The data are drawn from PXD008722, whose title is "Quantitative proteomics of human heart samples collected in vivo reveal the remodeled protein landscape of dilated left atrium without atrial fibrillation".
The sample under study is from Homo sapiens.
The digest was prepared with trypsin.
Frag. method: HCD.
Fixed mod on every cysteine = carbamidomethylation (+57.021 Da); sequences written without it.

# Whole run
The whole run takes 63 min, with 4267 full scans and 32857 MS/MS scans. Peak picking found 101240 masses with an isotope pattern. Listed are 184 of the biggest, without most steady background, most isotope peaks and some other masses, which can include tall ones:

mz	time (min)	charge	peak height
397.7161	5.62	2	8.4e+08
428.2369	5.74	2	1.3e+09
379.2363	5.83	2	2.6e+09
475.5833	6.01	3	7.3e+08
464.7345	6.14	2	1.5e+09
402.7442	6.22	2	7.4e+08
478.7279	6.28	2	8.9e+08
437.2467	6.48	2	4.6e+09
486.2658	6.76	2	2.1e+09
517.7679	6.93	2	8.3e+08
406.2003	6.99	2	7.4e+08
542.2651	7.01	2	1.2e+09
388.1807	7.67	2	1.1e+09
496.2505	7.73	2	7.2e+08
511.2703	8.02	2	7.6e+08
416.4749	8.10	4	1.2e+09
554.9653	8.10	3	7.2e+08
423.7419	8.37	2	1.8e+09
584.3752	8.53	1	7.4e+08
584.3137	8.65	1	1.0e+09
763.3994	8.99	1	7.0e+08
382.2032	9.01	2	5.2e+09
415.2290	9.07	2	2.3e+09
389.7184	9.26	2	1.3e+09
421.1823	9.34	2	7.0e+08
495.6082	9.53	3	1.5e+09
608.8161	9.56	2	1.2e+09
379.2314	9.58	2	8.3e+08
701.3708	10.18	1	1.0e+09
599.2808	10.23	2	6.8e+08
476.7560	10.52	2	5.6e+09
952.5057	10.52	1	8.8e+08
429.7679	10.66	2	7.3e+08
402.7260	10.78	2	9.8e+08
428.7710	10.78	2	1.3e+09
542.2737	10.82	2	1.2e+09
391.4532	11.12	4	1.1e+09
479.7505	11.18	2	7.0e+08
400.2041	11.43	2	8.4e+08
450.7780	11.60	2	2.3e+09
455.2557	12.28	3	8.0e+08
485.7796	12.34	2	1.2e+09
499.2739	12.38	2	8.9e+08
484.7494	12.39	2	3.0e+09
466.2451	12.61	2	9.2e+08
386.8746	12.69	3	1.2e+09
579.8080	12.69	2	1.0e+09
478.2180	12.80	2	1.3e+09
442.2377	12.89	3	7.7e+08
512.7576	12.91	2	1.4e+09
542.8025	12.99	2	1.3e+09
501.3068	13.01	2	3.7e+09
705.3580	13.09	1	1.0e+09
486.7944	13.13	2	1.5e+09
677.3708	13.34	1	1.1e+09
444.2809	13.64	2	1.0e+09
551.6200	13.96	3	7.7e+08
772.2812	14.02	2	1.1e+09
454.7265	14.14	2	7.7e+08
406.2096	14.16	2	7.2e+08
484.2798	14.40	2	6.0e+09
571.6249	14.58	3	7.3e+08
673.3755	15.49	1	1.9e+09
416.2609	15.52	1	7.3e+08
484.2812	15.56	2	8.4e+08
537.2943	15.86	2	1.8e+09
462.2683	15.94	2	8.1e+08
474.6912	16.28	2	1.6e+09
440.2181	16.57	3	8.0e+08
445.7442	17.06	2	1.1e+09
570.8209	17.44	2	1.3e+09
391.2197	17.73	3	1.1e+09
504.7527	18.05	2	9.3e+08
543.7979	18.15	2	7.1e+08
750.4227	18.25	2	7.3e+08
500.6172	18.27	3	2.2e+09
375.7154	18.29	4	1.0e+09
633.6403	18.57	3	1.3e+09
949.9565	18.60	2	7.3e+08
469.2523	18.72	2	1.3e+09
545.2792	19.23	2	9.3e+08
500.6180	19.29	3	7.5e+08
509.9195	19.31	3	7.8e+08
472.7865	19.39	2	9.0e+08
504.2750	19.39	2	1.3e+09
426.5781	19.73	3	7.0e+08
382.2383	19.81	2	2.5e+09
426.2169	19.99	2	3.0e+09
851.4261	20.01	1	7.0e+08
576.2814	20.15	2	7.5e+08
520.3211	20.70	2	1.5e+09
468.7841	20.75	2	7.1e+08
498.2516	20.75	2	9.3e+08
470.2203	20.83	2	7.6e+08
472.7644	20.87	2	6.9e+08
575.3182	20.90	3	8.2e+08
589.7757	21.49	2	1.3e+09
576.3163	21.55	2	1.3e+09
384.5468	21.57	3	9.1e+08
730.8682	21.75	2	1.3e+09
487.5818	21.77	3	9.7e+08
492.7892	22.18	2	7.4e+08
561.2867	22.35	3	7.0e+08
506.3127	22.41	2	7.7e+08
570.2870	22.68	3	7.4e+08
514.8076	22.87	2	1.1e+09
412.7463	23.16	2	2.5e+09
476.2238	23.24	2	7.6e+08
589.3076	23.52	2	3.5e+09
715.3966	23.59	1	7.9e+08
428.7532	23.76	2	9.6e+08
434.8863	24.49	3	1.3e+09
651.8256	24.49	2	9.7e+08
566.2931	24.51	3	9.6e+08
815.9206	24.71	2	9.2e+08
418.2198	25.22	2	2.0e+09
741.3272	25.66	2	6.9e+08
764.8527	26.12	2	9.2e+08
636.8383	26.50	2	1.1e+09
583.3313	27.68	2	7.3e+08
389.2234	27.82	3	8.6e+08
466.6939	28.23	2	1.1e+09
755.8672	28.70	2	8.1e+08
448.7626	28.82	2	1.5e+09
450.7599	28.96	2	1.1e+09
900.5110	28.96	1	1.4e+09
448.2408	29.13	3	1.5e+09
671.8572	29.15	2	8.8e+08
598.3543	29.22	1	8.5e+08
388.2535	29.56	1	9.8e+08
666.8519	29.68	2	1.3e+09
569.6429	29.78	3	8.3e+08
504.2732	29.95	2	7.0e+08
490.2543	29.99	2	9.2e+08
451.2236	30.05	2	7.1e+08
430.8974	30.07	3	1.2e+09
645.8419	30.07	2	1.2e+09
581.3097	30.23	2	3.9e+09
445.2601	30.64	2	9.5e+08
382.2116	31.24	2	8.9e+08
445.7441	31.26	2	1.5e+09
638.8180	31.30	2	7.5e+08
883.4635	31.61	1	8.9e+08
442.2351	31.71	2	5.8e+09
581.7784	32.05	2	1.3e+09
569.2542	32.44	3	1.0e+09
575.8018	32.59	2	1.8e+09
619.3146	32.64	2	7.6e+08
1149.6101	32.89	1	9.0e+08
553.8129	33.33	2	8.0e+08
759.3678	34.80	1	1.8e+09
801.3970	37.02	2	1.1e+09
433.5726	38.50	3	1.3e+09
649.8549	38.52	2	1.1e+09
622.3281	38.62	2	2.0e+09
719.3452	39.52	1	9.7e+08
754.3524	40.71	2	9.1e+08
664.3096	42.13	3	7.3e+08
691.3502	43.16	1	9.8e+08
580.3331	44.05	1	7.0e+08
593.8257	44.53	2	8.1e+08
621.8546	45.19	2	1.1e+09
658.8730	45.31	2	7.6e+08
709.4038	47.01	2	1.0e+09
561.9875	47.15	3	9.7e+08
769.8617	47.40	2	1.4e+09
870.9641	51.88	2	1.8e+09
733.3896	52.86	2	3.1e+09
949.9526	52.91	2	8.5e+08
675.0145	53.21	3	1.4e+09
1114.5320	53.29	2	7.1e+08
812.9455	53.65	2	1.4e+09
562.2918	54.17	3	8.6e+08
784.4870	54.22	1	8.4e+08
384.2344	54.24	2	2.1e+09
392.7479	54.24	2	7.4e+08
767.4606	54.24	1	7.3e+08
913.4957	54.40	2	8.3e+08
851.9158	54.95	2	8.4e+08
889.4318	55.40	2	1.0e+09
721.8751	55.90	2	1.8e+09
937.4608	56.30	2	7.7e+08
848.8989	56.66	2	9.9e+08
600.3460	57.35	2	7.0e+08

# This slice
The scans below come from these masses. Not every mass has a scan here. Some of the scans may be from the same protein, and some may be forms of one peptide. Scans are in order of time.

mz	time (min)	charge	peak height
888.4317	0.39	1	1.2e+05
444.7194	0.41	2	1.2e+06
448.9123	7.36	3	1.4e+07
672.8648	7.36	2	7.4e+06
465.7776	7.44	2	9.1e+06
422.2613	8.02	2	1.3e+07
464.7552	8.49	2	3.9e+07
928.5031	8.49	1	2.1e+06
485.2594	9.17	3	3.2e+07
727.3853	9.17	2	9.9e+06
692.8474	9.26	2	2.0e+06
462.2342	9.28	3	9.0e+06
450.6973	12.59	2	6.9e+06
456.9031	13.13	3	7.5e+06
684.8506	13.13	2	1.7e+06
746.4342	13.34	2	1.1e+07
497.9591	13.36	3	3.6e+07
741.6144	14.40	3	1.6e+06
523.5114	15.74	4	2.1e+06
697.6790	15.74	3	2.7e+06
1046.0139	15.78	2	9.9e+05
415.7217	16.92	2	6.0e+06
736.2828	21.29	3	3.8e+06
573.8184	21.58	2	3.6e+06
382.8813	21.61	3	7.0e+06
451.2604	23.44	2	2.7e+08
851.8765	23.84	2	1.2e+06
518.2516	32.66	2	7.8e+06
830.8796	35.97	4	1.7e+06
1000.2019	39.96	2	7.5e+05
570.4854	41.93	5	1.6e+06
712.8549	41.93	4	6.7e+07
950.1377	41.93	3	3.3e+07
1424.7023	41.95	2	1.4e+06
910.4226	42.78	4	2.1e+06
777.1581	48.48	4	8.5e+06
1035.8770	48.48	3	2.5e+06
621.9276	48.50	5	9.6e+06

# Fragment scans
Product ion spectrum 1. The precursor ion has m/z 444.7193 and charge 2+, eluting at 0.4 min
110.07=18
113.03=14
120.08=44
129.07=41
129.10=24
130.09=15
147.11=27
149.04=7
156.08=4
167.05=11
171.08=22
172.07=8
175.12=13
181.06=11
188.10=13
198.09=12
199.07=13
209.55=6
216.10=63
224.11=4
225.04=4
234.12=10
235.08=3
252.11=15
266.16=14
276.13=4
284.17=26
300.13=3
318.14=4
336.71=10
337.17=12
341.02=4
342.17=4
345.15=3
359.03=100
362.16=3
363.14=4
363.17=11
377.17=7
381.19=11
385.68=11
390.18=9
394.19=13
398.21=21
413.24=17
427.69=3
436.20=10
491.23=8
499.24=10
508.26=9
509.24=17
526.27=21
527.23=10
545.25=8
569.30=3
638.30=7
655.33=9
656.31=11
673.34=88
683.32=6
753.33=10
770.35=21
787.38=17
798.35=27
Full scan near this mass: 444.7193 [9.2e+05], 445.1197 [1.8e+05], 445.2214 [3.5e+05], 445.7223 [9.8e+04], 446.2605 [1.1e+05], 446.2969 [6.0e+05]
Call: TNFQNHK
Match confidence: high
Labelled peaks: y1 at 147.11 | y2 at 284.17 | y3 at 398.21 | y4 at 526.27 | y5 at 673.34 | y5²⁺ at 337.17 | y6 at 787.38 | y6²⁺ at 394.19 | b2 at 216.10 | b3 at 363.17 | y1-H2O at 129.10 | y1-NH3 at 130.09 | y2-H2O at 266.16 | y3-NH3 at 381.19 | y4-H2O at 508.26 | y4-NH3 at 509.24 | y5-NH3 at 656.31 | y6-NH3 at 770.35 | y6-NH3²⁺ at 385.68 | b2-H2O at 198.09 | b2-NH3 at 199.07 | b3-H2O at 345.15 | a2 at 188.10 | precursor-NH3²⁺ at 436.20 | internal NH-CO at 224.11 | internal NH at 252.11 | internal FQ at 276.13 | internal NFQ at 390.18 | internal FQNH at 527.23 | immonium H at 110.07 | immonium F at 120.08

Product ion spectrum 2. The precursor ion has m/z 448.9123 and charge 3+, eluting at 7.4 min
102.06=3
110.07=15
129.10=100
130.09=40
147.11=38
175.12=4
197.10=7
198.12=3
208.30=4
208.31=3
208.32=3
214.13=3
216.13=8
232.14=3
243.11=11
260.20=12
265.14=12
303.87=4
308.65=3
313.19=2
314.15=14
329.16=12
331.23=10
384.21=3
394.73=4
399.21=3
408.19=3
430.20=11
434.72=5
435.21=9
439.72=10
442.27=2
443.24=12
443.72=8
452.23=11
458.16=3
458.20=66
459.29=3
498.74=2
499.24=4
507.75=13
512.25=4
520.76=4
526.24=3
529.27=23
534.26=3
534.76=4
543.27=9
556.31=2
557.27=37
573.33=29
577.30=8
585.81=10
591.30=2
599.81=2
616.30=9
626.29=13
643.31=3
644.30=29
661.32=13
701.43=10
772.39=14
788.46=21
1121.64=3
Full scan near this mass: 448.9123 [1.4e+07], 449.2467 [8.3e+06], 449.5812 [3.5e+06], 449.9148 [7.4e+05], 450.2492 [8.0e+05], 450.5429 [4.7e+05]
Call: GRDEVSKNQALK
Match confidence: high
Labelled peaks: y1 at 147.11 | y2 at 260.20 | y3 at 331.23 | y4 at 459.29 | y5 at 573.33 | y6 at 701.43 | y7 at 788.46 | y7²⁺ at 394.73 | b2 at 214.13 | b3 at 329.16 | b4 at 458.20 | b5 at 557.27 | b6 at 644.30 | b7 at 772.39 | b8²⁺ at 443.72 | b9²⁺ at 507.75 | b10²⁺ at 543.27 | b11²⁺ at 599.81 | y1-H2O at 129.10 | y1-NH3 at 130.09 | y4-NH3 at 442.27 | y5-NH3 at 556.31 | b2-NH3 at 197.10 | b6-H2O at 626.29 | b8-H2O²⁺ at 434.72 | b8-NH3²⁺ at 435.21 | b9-H2O²⁺ at 498.74 | b9-NH3²⁺ at 499.24 | b10-H2O²⁺ at 534.26 | b10-NH3²⁺ at 534.76 | b11-NH3²⁺ at 591.30 | a4 at 430.20 | a5 at 529.27 | a6 at 616.30 | precursor-NH3³⁺ at 443.24 | internal SK-H2O at 198.12 | internal SK at 216.13 | internal NQ at 243.11 | internal QAL at 313.19 | internal NQA at 314.15 | immonium E at 102.06

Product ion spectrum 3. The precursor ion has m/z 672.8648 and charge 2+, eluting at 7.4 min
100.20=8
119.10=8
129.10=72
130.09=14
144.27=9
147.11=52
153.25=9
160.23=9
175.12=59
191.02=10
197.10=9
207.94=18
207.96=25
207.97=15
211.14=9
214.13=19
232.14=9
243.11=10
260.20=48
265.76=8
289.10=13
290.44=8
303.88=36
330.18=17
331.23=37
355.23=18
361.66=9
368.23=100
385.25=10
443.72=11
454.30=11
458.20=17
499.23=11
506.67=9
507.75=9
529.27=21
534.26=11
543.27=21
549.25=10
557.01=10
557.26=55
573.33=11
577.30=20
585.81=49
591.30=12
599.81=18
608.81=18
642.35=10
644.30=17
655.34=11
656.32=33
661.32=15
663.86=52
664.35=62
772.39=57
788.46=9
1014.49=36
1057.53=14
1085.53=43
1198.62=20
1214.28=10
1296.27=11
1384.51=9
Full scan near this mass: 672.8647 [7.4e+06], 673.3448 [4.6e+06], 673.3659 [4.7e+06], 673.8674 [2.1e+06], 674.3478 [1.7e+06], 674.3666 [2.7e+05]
The same neutral mass as scan 2, at another charge and at about the same time. Recurring here: that scan's b9²⁺, b10²⁺, b11²⁺, y1, y2, y3, y5 and y7.
Call: GRDEVSKNQALK
Match confidence: high
Labelled peaks: y1 at 147.11 | y2 at 260.20 | y3 at 331.23 | y5 at 573.33 | y7 at 788.46 | b2 at 214.13 | b4 at 458.20 | b5 at 557.26 | b6 at 644.30 | b7 at 772.39 | b8²⁺ at 443.72 | b9 at 1014.49 | b9²⁺ at 507.75 | b10 at 1085.53 | b10²⁺ at 543.27 | b11 at 1198.62 | b11²⁺ at 599.81 | y1-H2O at 129.10 | y1-NH3 at 130.09 | b2-NH3 at 197.10 | b9-NH3²⁺ at 499.23 | b10-H2O²⁺ at 534.26 | b11-NH3²⁺ at 591.30 | a5 at 529.27 | a10 at 1057.53 | precursor-H2O²⁺ at 663.86 | precursor-NH3²⁺ at 664.35 | internal NQ at 243.11 | internal SKN at 330.18

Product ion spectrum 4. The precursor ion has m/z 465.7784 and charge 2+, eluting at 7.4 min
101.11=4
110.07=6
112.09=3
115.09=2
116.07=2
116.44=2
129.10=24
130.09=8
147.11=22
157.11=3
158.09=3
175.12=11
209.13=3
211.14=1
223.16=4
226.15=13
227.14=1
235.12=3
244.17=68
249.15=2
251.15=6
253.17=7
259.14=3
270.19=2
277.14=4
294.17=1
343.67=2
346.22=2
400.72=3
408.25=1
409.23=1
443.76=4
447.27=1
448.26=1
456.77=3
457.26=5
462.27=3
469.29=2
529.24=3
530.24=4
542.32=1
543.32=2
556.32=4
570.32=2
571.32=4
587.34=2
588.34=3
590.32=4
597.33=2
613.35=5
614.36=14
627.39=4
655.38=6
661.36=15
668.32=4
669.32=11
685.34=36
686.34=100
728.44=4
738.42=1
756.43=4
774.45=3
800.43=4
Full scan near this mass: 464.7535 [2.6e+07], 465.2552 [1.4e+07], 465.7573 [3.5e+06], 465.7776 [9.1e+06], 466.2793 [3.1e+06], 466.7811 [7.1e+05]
Call: LRAQSVTR
Match confidence: high
Labelled peaks: y1 at 175.12 | y4 at 462.27 | y5 at 590.32 | y6 at 661.36 | y7²⁺ at 409.23 | b2 at 270.19 | b4 at 469.29 | b5 at 556.32 | b6 at 655.38 | b7 at 756.43 | y1-H2O at 157.11 | y1-NH3 at 158.09 | y2-NH3 at 259.14 | y7-NH3 at 800.43 | y7-NH3²⁺ at 400.72 | b2-NH3 at 253.17 | b7-H2O at 738.42 | a6 at 627.39 | a7 at 728.44 | precursor-H2O²⁺ at 456.77 | precursor-NH3²⁺ at 457.26 | immonium R-NH3 at 112.09

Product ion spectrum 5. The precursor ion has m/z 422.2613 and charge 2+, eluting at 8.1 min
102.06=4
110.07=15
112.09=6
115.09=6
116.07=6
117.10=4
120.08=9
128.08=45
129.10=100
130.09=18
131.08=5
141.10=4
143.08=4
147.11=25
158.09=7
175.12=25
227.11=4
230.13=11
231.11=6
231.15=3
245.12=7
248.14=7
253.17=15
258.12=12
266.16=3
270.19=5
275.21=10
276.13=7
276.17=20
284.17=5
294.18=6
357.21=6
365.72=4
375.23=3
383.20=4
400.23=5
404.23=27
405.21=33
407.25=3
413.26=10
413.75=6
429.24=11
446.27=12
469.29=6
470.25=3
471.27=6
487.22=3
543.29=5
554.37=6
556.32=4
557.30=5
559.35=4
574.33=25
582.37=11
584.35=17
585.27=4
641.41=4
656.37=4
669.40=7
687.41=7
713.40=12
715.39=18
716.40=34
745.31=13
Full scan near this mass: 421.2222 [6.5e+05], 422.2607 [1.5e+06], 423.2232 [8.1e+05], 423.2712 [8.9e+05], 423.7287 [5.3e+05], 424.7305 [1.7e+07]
Call: LRQALSR
Match confidence: fairly high
Other contenders: IRQALSR [very low]
The I/L forms fit the peaks equally well.
Labelled peaks (first sequence): y1 at 175.12 | y3 at 375.23 | y4 at 446.27 | y5 at 574.33 | y6²⁺ at 365.72 | b2 at 270.19 | b4 at 469.29 | b5 at 582.37 | b6 at 669.40 | y1-NH3 at 158.09 | y2-NH3 at 245.12 | y4-NH3 at 429.24 | y5-H2O at 556.32 | y5-NH3 at 557.30 | y6-NH3 at 713.40 | y6-NH3²⁺ at 357.21 | b2-NH3 at 253.17 | a5 at 554.37 | a6 at 641.41 | precursor-H2O²⁺ at 413.26 | precursor-NH3²⁺ at 413.75 | immonium R-NH3 at 112.09

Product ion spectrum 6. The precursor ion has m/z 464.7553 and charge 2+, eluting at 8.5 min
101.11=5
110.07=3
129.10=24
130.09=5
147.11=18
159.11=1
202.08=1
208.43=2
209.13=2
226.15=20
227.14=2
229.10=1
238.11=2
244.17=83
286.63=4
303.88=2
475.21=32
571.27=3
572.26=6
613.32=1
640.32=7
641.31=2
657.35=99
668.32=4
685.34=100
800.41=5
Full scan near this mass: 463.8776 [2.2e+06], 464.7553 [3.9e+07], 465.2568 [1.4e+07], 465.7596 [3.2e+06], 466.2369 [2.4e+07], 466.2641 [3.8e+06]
Call: RCTGPLPK
Match confidence: high
Labelled peaks: y1 at 147.11 | y2 at 244.17 | b4 at 475.21 | b4²⁺ at 238.11 | b5 at 572.26 | b5²⁺ at 286.63 | b6 at 685.34 | y1-H2O at 129.10 | y1-NH3 at 130.09 | y2-H2O at 226.15 | y2-NH3 at 227.14 | b4-H2O²⁺ at 229.10 | b6-NH3 at 668.32 | a6 at 657.35 | immonium K at 101.11

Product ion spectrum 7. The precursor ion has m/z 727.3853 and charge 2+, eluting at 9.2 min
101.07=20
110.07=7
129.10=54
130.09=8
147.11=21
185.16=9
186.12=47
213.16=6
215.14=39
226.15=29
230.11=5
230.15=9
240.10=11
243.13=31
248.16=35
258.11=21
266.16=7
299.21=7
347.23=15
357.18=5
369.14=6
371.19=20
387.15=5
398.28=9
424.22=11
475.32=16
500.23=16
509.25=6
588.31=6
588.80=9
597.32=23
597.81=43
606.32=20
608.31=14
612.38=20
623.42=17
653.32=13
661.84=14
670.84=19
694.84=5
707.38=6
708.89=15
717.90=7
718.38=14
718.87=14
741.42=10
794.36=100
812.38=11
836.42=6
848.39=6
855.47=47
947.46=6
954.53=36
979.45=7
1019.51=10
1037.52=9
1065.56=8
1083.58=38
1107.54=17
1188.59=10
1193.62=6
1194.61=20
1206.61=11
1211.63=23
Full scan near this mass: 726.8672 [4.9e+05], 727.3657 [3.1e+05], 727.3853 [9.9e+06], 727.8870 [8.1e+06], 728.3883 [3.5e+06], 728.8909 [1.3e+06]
Call: LEQEVNEHKVTK
Match confidence: high
Labelled peaks: y1 at 147.11 | y2 at 248.16 | y3 at 347.23 | y4 at 475.32 | y5 at 612.38 | y6 at 741.42 | y7 at 855.47 | y8 at 954.53 | y9 at 1083.58 | y10 at 1211.63 | y10²⁺ at 606.32 | y11²⁺ at 670.84 | b2 at 243.13 | b3 at 371.19 | b4 at 500.23 | b8 at 979.45 | b9 at 1107.54 | b10 at 1206.61 | y1-H2O at 129.10 | y1-NH3 at 130.09 | y2-H2O at 230.15 | y9-H2O at 1065.56 | y10-H2O at 1193.62 | y10-NH3 at 1194.61 | y10-H2O²⁺ at 597.32 | y10-NH3²⁺ at 597.81 | y11-H2O²⁺ at 661.84 | b10-H2O at 1188.59 | a2 at 215.14 | precursor-H2O²⁺ at 718.38 | precursor-NH3²⁺ at 718.87 | internal EQ-CO at 230.11 | internal EQ-H2O at 240.10 | internal EQ at 258.11 | internal HK at 266.16 | internal QEV at 357.18 | internal EQE-H2O at 369.14 | internal EQE at 387.15 | internal NEHK at 509.25 | immonium Q at 101.07 | immonium H at 110.07

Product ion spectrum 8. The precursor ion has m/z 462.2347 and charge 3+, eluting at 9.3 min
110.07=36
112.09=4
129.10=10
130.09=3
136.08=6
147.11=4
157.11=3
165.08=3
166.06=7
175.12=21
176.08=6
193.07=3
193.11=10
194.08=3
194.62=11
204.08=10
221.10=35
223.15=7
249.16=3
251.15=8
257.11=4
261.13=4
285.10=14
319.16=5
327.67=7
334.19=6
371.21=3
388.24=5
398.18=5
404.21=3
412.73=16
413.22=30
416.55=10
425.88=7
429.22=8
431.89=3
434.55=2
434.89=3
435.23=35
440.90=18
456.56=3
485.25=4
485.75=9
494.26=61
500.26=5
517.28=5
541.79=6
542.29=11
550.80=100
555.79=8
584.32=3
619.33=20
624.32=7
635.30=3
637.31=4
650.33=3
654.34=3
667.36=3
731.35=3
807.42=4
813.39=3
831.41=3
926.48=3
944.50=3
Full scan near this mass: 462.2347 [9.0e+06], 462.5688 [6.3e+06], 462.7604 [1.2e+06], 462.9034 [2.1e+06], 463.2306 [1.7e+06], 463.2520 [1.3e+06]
Call: M(ox)HLYGLHEGRR
Match confidence: high
Labelled peaks: y1 at 175.12 | y3 at 388.24 | y3²⁺ at 194.62 | y4 at 517.28 | y5 at 654.34 | y5²⁺ at 327.67 | y7²⁺ at 412.73 | y8²⁺ at 494.26 | y9²⁺ at 550.80 | y10²⁺ at 619.33 | y10³⁺ at 413.22 | b2 at 285.10 | b3 at 398.18 | b6 at 731.35 | y1-H2O at 157.11 | y3-NH3 at 371.21 | y4-NH3 at 500.26 | y5-NH3 at 637.31 | y5-NH3²⁺ at 319.16 | y7-NH3 at 807.42 | y7-NH3²⁺ at 404.21 | y8-H2O²⁺ at 485.25 | y8-NH3²⁺ at 485.75 | y9-H2O²⁺ at 541.79 | y9-NH3²⁺ at 542.29 | b2-CH4SO at 221.10 | b3-CH4SO at 334.19 | b6-CH4SO at 667.36 | a2 at 257.11 | precursor-CH4SO³⁺ at 440.90 | precursor-NH3³⁺ at 456.56 | internal HL-CO at 223.15 | internal HL at 251.15 | immonium H at 110.07 | immonium R-NH3 at 112.09 | immonium Y at 136.08

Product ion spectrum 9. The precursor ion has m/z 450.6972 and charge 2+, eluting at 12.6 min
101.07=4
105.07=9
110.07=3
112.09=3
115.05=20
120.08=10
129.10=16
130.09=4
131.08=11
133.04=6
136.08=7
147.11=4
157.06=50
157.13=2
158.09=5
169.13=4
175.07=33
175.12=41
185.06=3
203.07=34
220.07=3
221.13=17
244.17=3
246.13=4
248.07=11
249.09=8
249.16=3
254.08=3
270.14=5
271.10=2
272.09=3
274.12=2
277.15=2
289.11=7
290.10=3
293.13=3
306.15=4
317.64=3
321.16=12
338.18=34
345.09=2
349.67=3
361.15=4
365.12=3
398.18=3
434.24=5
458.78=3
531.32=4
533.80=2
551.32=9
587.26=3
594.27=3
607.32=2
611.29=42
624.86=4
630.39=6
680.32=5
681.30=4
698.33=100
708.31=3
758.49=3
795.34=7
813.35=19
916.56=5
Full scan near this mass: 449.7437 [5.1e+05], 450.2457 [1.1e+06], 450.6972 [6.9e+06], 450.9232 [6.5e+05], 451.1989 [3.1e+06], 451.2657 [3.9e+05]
Call: SDSCLYR
Match confidence: high
Labelled peaks: y1 at 175.12 | y2 at 338.18 | y4 at 611.29 | y4²⁺ at 306.15 | y5 at 698.33 | y5²⁺ at 349.67 | y6 at 813.35 | b2 at 203.07 | b3 at 290.10 | y1-NH3 at 158.09 | y2-NH3 at 321.16 | y3-NH3 at 434.24 | y4-NH3 at 594.27 | y5-H2O at 680.32 | y5-NH3 at 681.30 | y6-H2O at 795.34 | y6-H2O²⁺ at 398.18 | b2-H2O at 185.06 | b3-H2O at 272.09 | a2 at 175.07 | internal SC-CO at 220.07 | internal CL-CO at 246.13 | internal SC at 248.07 | internal LY-CO at 249.16 | internal CL at 274.12 | internal LY at 277.15 | internal SCL at 361.15 | immonium R-NH3 at 112.09 | immonium C(cam) at 133.04 | immonium Y at 136.08

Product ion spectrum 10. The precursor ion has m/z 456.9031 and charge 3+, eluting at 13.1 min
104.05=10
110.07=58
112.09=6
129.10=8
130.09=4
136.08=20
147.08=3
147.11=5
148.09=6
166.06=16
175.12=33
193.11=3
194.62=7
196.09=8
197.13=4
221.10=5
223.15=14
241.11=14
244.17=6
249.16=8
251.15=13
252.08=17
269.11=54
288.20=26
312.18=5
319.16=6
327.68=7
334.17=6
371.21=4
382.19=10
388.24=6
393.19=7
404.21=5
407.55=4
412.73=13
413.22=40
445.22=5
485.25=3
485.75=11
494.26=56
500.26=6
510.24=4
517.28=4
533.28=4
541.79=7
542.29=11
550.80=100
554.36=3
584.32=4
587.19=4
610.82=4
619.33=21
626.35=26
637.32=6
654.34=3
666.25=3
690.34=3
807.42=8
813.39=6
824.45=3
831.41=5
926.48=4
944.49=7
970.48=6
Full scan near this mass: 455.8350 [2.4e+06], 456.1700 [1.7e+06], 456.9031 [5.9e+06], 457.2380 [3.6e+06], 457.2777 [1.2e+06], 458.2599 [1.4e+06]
Against scan 8, the neutral mass is about 15.99 Da lighter. Shared peaks include scan 8's y4, y5, y5²⁺, y7²⁺, y8²⁺, y9²⁺, y10²⁺ and y10³⁺. Shifted by that mass: scan 8's b2 to 269.11, b3 to 382.19.
Call: MHLYGLHEGRR
Match confidence: high
Labelled peaks: y1 at 175.12 | y3 at 388.24 | y3²⁺ at 194.62 | y4 at 517.28 | y5 at 654.34 | y5²⁺ at 327.68 | y7 at 824.45 | y7²⁺ at 412.73 | y8²⁺ at 494.26 | y9²⁺ at 550.80 | y10²⁺ at 619.33 | y10³⁺ at 413.22 | b2 at 269.11 | b3 at 382.19 | y3-NH3 at 371.21 | y4-NH3 at 500.26 | y5-NH3 at 637.32 | y5-NH3²⁺ at 319.16 | y7-NH3 at 807.42 | y7-NH3²⁺ at 404.21 | y8-NH3 at 970.48 | y8-H2O²⁺ at 485.25 | y8-NH3²⁺ at 485.75 | y9-H2O²⁺ at 541.79 | y9-NH3²⁺ at 542.29 | y10-NH3²⁺ at 610.82 | a2 at 241.11 | internal HL-CO at 223.15 | internal HL at 251.15 | internal LYG at 334.17 | immonium M at 104.05 | immonium H at 110.07 | immonium R-NH3 at 112.09 | immonium Y at 136.08

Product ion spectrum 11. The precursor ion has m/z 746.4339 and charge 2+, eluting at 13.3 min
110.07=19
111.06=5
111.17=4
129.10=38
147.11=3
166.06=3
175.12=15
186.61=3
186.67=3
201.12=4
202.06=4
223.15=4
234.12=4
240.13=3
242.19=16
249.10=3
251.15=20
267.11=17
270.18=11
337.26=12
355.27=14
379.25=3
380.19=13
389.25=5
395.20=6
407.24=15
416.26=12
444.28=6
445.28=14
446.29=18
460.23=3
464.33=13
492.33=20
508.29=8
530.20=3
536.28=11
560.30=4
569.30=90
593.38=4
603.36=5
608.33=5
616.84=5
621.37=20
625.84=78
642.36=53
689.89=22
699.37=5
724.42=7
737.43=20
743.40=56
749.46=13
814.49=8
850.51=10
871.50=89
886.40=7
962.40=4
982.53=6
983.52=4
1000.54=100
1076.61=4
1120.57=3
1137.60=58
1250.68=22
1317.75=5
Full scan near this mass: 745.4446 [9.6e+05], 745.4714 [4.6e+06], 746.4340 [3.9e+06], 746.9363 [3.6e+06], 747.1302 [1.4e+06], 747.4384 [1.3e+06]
Call: LKLHEKTPEQLR
Match confidence: high
Labelled peaks: y1 at 175.12 | y3 at 416.26 | y5 at 642.36 | y6 at 743.40 | y7 at 871.50 | y8 at 1000.54 | y9 at 1137.60 | y9²⁺ at 569.30 | y10 at 1250.68 | y10²⁺ at 625.84 | y11²⁺ at 689.89 | b2 at 242.19 | b3 at 355.27 | b4 at 492.33 | b5 at 621.37 | b6 at 749.46 | b7 at 850.51 | b9 at 1076.61 | b11 at 1317.75 | y8-H2O at 982.53 | y8-NH3 at 983.52 | y9-NH3 at 1120.57 | y9-H2O²⁺ at 560.30 | y10-H2O²⁺ at 616.84 | b3-H2O at 337.26 | b5-H2O at 603.36 | a4 at 464.33 | a5 at 593.38 | precursor-H2O²⁺ at 737.43 | internal LH-CO at 223.15 | internal HE-H2O at 249.10 | internal LH at 251.15 | internal HE at 267.11 | internal KLH at 379.25 | internal LHE at 380.19 | internal HEK at 395.20 | internal KLHE at 508.29 | immonium H at 110.07

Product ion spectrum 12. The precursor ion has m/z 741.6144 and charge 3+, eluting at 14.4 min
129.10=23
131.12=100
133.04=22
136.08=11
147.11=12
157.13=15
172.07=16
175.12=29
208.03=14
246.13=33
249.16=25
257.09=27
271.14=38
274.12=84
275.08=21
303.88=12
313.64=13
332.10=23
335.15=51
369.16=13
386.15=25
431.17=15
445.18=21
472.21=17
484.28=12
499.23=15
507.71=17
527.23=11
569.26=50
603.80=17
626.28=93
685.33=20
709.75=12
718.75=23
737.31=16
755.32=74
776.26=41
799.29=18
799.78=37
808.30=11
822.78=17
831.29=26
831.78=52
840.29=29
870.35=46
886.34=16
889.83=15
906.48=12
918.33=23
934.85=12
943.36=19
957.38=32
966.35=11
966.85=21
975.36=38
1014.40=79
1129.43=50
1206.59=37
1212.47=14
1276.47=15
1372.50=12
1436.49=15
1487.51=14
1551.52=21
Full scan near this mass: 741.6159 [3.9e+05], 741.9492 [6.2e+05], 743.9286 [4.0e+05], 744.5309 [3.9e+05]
Call: LCNGVQDCM(ox)DGSDEGPHCR
Match confidence: high
Labelled peaks: y1 at 175.12 | y2 at 335.15 | y3 at 472.21 | y4 at 569.26 | y5 at 626.28 | y5²⁺ at 313.64 | y6 at 755.32 | y7 at 870.35 | y8 at 957.38 | y9 at 1014.40 | y9²⁺ at 507.71 | y10 at 1129.43 | y11 at 1276.47 | y12 at 1436.49 | y12²⁺ at 718.75 | y13 at 1551.52 | y13²⁺ at 776.26 | y14²⁺ at 840.29 | y15²⁺ at 889.83 | y16²⁺ at 918.33 | y17²⁺ at 975.36 | b2 at 274.12 | b4 at 445.18 | y6-H2O at 737.31 | y6-H2O²⁺ at 369.16 | y11-CH4SO at 1212.47 | y12-CH4SO at 1372.50 | y12-H2O²⁺ at 709.75 | y13-CH4SO at 1487.51 | y14-CH4SO²⁺ at 808.30 | y14-H2O²⁺ at 831.29 | y14-NH3²⁺ at 831.78 | y16-CH4SO²⁺ at 886.34 | y17-CH4SO²⁺ at 943.36 | y17-H2O²⁺ at 966.35 | y17-NH3²⁺ at 966.85 | b5-NH3 at 527.23 | a2 at 246.13 | internal NG at 172.07 | internal NGV at 271.14 | internal CN at 275.08 | internal CNG at 332.10 | internal CNGV at 431.17 | immonium C(cam) at 133.04

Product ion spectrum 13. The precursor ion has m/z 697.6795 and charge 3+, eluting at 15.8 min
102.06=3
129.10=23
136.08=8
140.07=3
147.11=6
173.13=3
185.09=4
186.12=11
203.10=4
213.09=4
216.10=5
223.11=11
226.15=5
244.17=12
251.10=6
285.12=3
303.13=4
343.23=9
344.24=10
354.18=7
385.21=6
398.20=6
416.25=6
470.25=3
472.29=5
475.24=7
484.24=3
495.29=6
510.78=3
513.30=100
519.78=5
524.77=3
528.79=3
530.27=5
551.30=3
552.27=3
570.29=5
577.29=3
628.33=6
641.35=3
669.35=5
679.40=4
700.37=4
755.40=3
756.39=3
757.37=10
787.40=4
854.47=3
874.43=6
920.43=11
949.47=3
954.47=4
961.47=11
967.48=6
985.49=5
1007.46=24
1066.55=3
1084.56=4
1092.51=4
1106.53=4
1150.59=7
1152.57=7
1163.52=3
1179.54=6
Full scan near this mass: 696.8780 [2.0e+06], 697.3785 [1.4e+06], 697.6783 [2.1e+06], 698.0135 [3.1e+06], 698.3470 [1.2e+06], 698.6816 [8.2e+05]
Call: ETGKPKGDATVSYEDPPTAK
Match confidence: fairly high
Labelled peaks: y1 at 147.11 | y4 at 416.25 | y5 at 513.30 | y6 at 628.33 | y7 at 757.37 | y8 at 920.43 | y9 at 1007.46 | y10 at 1106.53 | b6 at 641.35 | b10 at 985.49 | b11 at 1084.56 | y1-H2O at 129.10 | y5-H2O at 495.29 | b2-H2O at 213.09 | b4-H2O at 398.20 | b10-H2O at 967.48 | b10-H2O²⁺ at 484.24 | b11-H2O at 1066.55 | b12-H2O²⁺ at 577.29 | a1 at 102.06 | a2 at 203.10 | internal GK at 186.12 | internal SY-CO at 223.11 | internal KP at 226.15 | internal SY at 251.10 | internal PKGDAT at 570.29 | immonium Y at 136.08

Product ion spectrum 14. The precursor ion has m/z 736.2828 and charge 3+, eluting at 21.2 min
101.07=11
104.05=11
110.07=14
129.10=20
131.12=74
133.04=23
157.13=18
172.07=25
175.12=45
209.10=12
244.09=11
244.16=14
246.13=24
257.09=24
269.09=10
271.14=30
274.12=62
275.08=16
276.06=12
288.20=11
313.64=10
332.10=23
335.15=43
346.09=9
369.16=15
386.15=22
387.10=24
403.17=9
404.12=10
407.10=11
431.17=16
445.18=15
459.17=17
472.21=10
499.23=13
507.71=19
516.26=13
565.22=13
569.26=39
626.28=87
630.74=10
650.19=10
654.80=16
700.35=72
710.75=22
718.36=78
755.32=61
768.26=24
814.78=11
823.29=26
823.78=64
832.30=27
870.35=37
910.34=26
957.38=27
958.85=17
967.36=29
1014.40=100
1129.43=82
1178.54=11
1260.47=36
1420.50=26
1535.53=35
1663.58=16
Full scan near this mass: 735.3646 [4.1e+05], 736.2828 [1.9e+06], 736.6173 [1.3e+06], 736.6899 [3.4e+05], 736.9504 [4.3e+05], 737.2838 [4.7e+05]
Against scan 12, this peptide measures about 15.99 Da lighter. Recurring here: that scan's y5, y5²⁺, y6, y7, y8, y9, y9²⁺ and y10. Moved by the same mass, divided by the ion's charge: that scan's y11 to 1260.47, y12 to 1420.50, y12²⁺ to 710.75, y13 to 1535.53, y13²⁺ to 768.26.
Call: LCNGVQDCMDGSDEGPHCR
Match confidence: high
Labelled peaks: y1 at 175.12 | y2 at 335.15 | y3 at 472.21 | y4 at 569.26 | y5 at 626.28 | y5²⁺ at 313.64 | y6 at 755.32 | y7 at 870.35 | y8 at 957.38 | y9 at 1014.40 | y9²⁺ at 507.71 | y10 at 1129.43 | y10²⁺ at 565.22 | y11 at 1260.47 | y11²⁺ at 630.74 | y12 at 1420.50 | y12²⁺ at 710.75 | y13 at 1535.53 | y13²⁺ at 768.26 | y14 at 1663.58 | y14²⁺ at 832.30 | y16²⁺ at 910.34 | y17²⁺ at 967.36 | b2 at 274.12 | b4 at 445.18 | y6-H2O²⁺ at 369.16 | y14-H2O²⁺ at 823.29 | y14-NH3²⁺ at 823.78 | y17-NH3²⁺ at 958.85 | a2 at 246.13 | internal NG at 172.07 | internal QD at 244.09 | internal NGV at 271.14 | internal CN at 275.08 | internal DC at 276.06 | internal CNG at 332.10 | internal QDC at 404.12 | internal DCM at 407.10 | internal CNGV at 431.17 | immonium Q at 101.07 | immonium M at 104.05 | immonium H at 110.07 | immonium C(cam) at 133.04

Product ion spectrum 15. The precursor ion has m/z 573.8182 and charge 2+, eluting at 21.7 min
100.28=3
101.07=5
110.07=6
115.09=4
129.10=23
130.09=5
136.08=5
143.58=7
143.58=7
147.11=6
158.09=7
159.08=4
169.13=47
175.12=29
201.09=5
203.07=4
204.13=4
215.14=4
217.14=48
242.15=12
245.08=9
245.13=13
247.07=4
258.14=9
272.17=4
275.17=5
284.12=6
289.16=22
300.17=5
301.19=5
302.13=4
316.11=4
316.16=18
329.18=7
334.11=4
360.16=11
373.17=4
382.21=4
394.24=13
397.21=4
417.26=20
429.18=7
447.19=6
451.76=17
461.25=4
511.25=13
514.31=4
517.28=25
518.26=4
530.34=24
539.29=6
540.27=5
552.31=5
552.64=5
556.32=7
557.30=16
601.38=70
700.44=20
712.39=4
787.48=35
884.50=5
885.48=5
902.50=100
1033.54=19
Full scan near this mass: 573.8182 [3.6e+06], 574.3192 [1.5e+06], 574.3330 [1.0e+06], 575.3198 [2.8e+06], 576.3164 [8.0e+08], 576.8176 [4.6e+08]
Call: LMDSVALKGGR
Match confidence: high
Labelled peaks: y1 at 175.12 | y3 at 289.16 | y4 at 417.26 | y5 at 530.34 | y6 at 601.38 | y6²⁺ at 301.19 | y7 at 700.44 | y8 at 787.48 | y8²⁺ at 394.24 | y9 at 902.50 | y9²⁺ at 451.76 | y10 at 1033.54 | y10²⁺ at 517.28 | b2 at 245.13 | b3 at 360.16 | b4 at 447.19 | y1-NH3 at 158.09 | y9-H2O at 884.50 | y9-NH3 at 885.48 | b4-H2O at 429.18 | a2 at 217.14 | internal DS at 203.07 | internal MD at 247.07 | internal SVA at 258.14 | internal DSV-H2O at 284.12 | internal DSV at 302.13 | internal MDS at 334.11 | internal DSVA at 373.17

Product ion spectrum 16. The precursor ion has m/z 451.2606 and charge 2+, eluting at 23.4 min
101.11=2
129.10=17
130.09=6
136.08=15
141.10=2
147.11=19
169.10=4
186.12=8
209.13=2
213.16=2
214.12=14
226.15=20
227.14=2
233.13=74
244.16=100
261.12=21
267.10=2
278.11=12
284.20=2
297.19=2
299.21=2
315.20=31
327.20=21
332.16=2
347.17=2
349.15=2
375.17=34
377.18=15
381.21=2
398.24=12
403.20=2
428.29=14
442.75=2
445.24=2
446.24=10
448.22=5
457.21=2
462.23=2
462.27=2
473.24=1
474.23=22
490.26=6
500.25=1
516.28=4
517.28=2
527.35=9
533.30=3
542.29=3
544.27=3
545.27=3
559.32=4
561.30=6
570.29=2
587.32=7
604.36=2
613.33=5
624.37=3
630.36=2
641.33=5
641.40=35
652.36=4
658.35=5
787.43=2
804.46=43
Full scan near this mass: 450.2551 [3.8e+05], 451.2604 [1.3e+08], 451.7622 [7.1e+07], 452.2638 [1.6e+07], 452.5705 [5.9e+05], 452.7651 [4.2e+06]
Call: unassigned

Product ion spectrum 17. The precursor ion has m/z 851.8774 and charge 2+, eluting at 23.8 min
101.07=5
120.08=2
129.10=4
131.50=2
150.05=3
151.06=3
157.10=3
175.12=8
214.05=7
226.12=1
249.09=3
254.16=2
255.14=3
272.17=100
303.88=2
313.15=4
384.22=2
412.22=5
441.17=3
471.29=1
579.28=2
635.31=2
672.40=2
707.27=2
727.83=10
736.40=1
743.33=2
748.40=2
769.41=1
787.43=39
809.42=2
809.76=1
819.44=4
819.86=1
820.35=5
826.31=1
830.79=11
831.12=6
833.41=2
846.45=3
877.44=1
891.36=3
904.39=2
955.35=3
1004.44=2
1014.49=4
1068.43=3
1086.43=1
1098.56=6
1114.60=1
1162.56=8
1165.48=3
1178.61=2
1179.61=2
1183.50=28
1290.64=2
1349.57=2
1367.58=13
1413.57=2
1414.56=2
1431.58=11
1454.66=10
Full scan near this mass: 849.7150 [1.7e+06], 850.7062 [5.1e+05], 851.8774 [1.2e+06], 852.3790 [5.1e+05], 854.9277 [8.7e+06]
Call: TM(ox)PGGNDHEIFTDPR
Match confidence: high
Labelled peaks: y1 at 175.12 | y2 at 272.17 | y5 at 635.31 | y6 at 748.40 | y7 at 877.44 | y8 at 1014.49 | y13 at 1454.66 | y13²⁺ at 727.83 | b2 at 249.09 | b8 at 826.31 | b9 at 955.35 | b10 at 1068.43 | b13 at 1431.58 | y2-H2O at 254.16 | y2-NH3 at 255.14 | b9-CH4SO at 891.36 | b10-CH4SO at 1004.44 | b13-CH4SO at 1367.58 | b13-H2O at 1413.57 | b13-NH3 at 1414.56 | internal PGGND at 441.17 | immonium F at 120.08

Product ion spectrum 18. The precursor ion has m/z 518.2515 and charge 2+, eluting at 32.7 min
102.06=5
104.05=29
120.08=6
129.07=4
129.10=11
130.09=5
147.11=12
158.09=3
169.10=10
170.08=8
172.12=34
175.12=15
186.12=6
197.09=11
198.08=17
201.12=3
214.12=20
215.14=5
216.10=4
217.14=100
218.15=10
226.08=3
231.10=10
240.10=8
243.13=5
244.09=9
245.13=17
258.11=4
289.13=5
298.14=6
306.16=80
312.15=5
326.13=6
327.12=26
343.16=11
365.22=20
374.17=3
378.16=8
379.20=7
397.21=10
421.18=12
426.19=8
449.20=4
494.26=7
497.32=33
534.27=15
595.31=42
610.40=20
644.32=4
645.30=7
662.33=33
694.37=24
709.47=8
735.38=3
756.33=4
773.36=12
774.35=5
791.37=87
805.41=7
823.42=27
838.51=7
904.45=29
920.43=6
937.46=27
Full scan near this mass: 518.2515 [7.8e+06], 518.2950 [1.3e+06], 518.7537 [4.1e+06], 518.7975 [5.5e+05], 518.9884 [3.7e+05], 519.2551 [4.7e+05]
Call: MLEQLDMR
Match confidence: high
Labelled peaks: y1 at 175.12 | y2 at 306.16 | y3 at 421.18 | y4 at 534.27 | y5 at 662.33 | y6 at 791.37 | y7 at 904.45 | b2 at 245.13 | b3 at 374.17 | y1-NH3 at 158.09 | y2-NH3 at 289.13 | y5-H2O at 644.32 | y5-NH3 at 645.30 | y6-H2O at 773.36 | y6-NH3 at 774.35 | a2 at 217.14 | internal LE-CO at 215.14 | internal EQ-H2O at 240.10 | internal LE at 243.13 | internal EQ at 258.11 | immonium E at 102.06 | immonium M at 104.05

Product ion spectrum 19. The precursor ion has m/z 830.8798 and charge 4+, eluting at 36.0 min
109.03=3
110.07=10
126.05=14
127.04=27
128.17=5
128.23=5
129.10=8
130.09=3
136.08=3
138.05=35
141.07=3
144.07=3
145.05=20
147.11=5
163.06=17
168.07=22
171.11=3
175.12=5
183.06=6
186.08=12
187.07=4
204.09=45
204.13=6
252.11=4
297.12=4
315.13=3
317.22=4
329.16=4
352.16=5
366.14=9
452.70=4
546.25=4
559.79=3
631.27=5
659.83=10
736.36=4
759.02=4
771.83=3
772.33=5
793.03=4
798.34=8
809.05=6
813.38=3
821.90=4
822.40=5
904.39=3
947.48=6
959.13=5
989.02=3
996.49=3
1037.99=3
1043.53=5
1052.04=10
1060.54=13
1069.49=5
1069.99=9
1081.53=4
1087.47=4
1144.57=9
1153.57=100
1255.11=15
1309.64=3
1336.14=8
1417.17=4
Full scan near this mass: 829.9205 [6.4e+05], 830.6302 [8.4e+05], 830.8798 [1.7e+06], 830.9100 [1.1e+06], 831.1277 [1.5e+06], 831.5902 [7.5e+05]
Call: unidentified

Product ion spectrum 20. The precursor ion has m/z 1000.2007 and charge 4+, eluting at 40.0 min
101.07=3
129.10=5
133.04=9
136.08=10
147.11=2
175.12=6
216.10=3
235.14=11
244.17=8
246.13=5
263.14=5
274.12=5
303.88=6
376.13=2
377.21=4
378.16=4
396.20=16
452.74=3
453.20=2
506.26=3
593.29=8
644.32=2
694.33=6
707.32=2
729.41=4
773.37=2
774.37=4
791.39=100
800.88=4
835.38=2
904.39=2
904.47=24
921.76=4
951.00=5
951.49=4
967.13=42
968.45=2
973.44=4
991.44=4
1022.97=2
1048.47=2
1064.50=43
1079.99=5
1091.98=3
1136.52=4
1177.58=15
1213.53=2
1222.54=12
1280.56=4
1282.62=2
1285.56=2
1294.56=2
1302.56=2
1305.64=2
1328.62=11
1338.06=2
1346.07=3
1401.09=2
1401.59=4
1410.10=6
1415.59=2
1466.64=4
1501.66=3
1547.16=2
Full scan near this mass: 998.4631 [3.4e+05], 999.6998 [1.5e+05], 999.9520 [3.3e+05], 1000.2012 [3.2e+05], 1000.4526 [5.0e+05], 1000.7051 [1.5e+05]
Call: VYDESIQLDHKGTNPCSVNNGDCSQLCLPTSETTR as its M+2 isotope
Match confidence: high
Labelled peaks: y1 at 175.12 | y3 at 377.21 | y4 at 506.26 | y5 at 593.29 | y6 at 694.33 | y7 at 791.39 | y7²⁺ at 396.20 | y8 at 904.47 | y8²⁺ at 452.74 | y9 at 1064.50 | y10 at 1177.58 | y11 at 1305.64 | b2 at 263.14 | b3 at 378.16 | b6 at 707.32 | b7 at 835.38 | b14²⁺ at 800.88 | b20²⁺ at 1136.52 | b22²⁺ at 1222.54 | b23²⁺ at 1302.56 | b24²⁺ at 1346.07 | b25²⁺ at 1410.10 | b26²⁺ at 1466.64 | y7-H2O at 773.37 | y7-NH3 at 774.37 | y11-H2O²⁺ at 644.32 | b22-H2O²⁺ at 1213.53 | b25-H2O²⁺ at 1401.09 | b25-NH3²⁺ at 1401.59 | a2 at 235.14 | internal TN at 216.10 | internal LC-CO at 246.13 | internal LC at 274.12 | internal CSQ at 376.13 | immonium Q at 101.07 | immonium C(cam) at 133.04 | immonium Y at 136.08

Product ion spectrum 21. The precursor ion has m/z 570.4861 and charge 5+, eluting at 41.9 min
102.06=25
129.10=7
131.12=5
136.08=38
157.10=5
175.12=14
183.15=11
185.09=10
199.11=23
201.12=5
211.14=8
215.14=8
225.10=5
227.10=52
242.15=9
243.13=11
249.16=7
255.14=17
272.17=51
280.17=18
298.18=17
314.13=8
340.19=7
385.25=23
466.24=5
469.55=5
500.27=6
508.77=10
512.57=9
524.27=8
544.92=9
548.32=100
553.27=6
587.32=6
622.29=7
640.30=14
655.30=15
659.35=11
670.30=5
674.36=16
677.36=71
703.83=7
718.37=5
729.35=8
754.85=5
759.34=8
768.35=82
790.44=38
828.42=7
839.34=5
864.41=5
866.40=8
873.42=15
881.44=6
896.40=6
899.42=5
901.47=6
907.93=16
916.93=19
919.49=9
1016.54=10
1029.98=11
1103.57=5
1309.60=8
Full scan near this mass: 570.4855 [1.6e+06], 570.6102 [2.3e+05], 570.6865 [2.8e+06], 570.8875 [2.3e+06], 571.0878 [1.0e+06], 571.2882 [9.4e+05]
Call: LQSHSSPEGKEEPEPLSPELEYIPR
Match confidence: high
Labelled peaks: y1 at 175.12 | y2 at 272.17 | y3 at 385.25 | y4 at 548.32 | y5 at 677.36 | y6 at 790.44 | y7 at 919.49 | y8 at 1016.54 | y8²⁺ at 508.77 | y9 at 1103.57 | b2 at 242.15 | b4 at 466.24 | b5 at 553.27 | b6 at 640.30 | b8 at 866.40 | b12 at 1309.60 | b12²⁺ at 655.30 | b13²⁺ at 703.83 | b13³⁺ at 469.55 | b14²⁺ at 768.35 | b14³⁺ at 512.57 | b15³⁺ at 544.92 | b16²⁺ at 873.42 | b17²⁺ at 916.93 | b19²⁺ at 1029.98 | y2-NH3 at 255.14 | y5-H2O at 659.35 | y7-H2O at 901.47 | b6-H2O at 622.29 | b14-H2O²⁺ at 759.34 | b16-H2O²⁺ at 864.41 | b17-H2O²⁺ at 907.93 | internal SP-CO at 157.10 | internal PL-CO at 183.15 | internal SP at 185.09 | internal PE-CO at 199.11 | internal LS at 201.12 | internal PL at 211.14 | internal EL-CO at 215.14 | internal SH at 225.10 | internal PE at 227.10 | internal EL at 243.13 | internal PLS-H2O at 280.17 | internal PLS at 298.18 | internal SPE at 314.13 | internal EPL at 340.19 | internal PEPLS at 524.27 | internal PEGKEE at 670.30 | immonium E at 102.06 | immonium Y at 136.08

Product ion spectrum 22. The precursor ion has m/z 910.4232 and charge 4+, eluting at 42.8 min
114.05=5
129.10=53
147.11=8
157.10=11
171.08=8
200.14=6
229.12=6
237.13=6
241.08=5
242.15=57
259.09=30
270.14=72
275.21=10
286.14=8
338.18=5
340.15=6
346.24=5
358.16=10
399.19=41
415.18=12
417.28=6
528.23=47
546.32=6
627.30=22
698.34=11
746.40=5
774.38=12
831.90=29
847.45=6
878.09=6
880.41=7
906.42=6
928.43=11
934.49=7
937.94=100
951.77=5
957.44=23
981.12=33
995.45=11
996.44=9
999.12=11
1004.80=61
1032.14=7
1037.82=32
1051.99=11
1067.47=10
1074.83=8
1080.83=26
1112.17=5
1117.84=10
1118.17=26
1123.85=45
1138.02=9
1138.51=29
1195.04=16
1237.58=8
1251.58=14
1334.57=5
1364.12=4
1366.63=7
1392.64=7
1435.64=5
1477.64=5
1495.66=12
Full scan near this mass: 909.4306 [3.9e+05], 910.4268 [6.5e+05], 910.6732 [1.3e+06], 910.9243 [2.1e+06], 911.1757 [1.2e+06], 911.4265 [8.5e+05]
Call: (ac)-AGVEEVAASGSHLNGDLDPDDREEGAASTAEEAAKK
Match confidence: high
Labelled peaks: y1 at 147.11 | y2 at 275.21 | y3 at 346.24 | y4 at 417.28 | y5 at 546.32 | y7 at 746.40 | y8 at 847.45 | y9 at 934.49 | y15²⁺ at 774.38 | y16²⁺ at 831.90 | y18²⁺ at 937.94 | y19²⁺ at 995.45 | y20²⁺ at 1051.99 | y22²⁺ at 1138.02 | y23²⁺ at 1195.04 | y24²⁺ at 1251.58 | y25³⁺ at 880.41 | y27³⁺ at 928.43 | y28²⁺ at 1435.64 | y28³⁺ at 957.44 | y29³⁺ at 981.12 | y30³⁺ at 1004.80 | y31³⁺ at 1037.82 | y32³⁺ at 1080.83 | y33³⁺ at 1123.85 | b1 at 114.05 | b2 at 171.08 | b3 at 270.14 | b4 at 399.19 | b5 at 528.23 | b6 at 627.30 | b7 at 698.34 | y1-H2O at 129.10 | a3 at 242.15 | internal GV at 157.10 | internal AK at 200.14 | internal VE at 229.12 | internal EE-H2O at 241.08 | internal EE at 259.09 | internal GVE at 286.14 | internal SHL at 338.18 | internal VEE-H2O at 340.15 | internal VEE at 358.16 | internal GVEE at 415.18

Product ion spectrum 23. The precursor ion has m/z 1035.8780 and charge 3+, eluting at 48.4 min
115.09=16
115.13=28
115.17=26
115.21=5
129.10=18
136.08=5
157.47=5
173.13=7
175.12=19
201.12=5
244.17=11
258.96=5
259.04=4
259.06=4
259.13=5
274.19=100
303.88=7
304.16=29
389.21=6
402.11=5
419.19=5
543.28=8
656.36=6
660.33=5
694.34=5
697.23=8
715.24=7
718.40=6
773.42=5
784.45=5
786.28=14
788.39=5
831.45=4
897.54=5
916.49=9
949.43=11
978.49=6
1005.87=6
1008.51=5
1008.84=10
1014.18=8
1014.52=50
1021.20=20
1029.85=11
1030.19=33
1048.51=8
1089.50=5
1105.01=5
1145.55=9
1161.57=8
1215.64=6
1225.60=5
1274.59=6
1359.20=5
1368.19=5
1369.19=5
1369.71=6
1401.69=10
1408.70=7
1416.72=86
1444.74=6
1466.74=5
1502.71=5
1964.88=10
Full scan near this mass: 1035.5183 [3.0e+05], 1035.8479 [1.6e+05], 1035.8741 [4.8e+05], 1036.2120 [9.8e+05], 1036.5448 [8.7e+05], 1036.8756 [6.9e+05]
Call: TVGQCLETTAQRVPEREALVVLHEDVR
Match confidence: fairly high
Labelled peaks: y1 at 175.12 | y2 at 274.19 | y3 at 389.21 | y12²⁺ at 718.40 | y14²⁺ at 831.45 | b2 at 201.12 | b24²⁺ at 1359.20 | b25²⁺ at 1416.72 | y21-NH3²⁺ at 1215.64 | a2 at 173.13 | precursor-NH3³⁺ at 1030.19

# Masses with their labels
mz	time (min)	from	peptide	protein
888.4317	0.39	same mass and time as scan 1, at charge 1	TNFQNHK	ROCK1
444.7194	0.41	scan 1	TNFQNHK	ROCK1
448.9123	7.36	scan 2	GRDEVSKNQALK	CDV3
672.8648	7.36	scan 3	GRDEVSKNQALK	CDV3
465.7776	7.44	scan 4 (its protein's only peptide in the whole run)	LRAQSVTR	GIMAP5 (rests on one peptide)
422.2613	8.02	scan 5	LRQALSR	SNX9 (or a close relative)
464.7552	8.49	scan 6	RCTGPLPK	SNX9
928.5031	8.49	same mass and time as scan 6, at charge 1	RCTGPLPK	SNX9
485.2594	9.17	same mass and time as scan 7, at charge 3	LEQEVNEHKVTK	ROCK1
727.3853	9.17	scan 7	LEQEVNEHKVTK	ROCK1
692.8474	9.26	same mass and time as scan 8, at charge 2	M(ox)HLYGLHEGRR	TNXB
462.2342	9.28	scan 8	M(ox)HLYGLHEGRR	TNXB
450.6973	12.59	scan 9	SDSCLYR	SPHKAP
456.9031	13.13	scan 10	MHLYGLHEGRR	TNXB
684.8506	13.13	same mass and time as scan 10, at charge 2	MHLYGLHEGRR	TNXB
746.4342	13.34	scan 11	LKLHEKTPEQLR	ACSF2
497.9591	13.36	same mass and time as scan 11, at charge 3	LKLHEKTPEQLR	ACSF2
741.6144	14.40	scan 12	LCNGVQDCM(ox)DGSDEGPHCR	LRP1
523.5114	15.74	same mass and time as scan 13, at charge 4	ETGKPKGDATVSYEDPPTAK	EWSR1
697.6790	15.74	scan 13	ETGKPKGDATVSYEDPPTAK	EWSR1
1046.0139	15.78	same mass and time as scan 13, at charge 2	ETGKPKGDATVSYEDPPTAK	EWSR1
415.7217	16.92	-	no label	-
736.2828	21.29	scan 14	LCNGVQDCMDGSDEGPHCR	LRP1
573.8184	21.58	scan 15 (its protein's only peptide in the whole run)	LMDSVALKGGR	CZIB (rests on one peptide)
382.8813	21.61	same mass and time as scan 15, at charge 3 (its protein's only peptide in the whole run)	LMDSVALKGGR	CZIB (rests on one peptide)
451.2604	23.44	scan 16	no label	-
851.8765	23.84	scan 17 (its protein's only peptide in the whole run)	TM(ox)PGGNDHEIFTDPR	PMM2 (rests on one peptide)
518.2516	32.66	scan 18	MLEQLDMR	DDX39B (or a close relative)
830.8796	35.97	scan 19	no label	-
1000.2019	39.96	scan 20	VYDESIQLDHKGTNPCSVNNGDCSQLCLPTSETTR as its M+2 isotope	LRP1
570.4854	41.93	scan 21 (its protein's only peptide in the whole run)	LQSHSSPEGKEEPEPLSPELEYIPR	PNKD (or a close relative) (rests on one peptide)
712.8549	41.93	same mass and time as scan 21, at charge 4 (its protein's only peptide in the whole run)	LQSHSSPEGKEEPEPLSPELEYIPR	PNKD (or a close relative) (rests on one peptide)
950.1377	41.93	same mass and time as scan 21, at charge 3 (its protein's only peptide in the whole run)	LQSHSSPEGKEEPEPLSPELEYIPR	PNKD (or a close relative) (rests on one peptide)
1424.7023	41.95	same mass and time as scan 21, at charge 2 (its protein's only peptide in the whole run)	LQSHSSPEGKEEPEPLSPELEYIPR	PNKD (or a close relative) (rests on one peptide)
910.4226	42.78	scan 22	(ac)-AGVEEVAASGSHLNGDLDPDDREEGAASTAEEAAKK	METAP2
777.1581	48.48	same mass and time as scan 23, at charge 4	TVGQCLETTAQRVPEREALVVLHEDVR	ACSF2
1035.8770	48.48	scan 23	TVGQCLETTAQRVPEREALVVLHEDVR	ACSF2
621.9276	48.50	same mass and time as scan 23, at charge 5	TVGQCLETTAQRVPEREALVVLHEDVR	ACSF2

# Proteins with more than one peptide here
- Scans 1 and 7: 2 peptides of Rho-associated protein kinase 1 (ROCK1, Q13464). These scans cover residues 684-695 and 1221-1227 of its 1354 residues.
- Scans 5 and 6: 2 peptides of Sorting nexin-9 (SNX9, Q9Y5X1). These scans cover residues 426-433 and 585-591 of its 595 residues. 1 of the peptides could also come from a close relative.
- Scans 11 and 23: 2 peptides of Medium-chain acyl-CoA ligase ACSF2, mitochondrial (ACSF2, Q96CM8). These scans cover residues 73-99 and 291-302 of its 615 residues.
- Scans 12, 14 and 20: 2 peptides of Prolow-density lipoprotein receptor-related protein 1 (LRP1, Q07954). These scans cover residues 91-109 and 1835-1869 of its 4544 residues.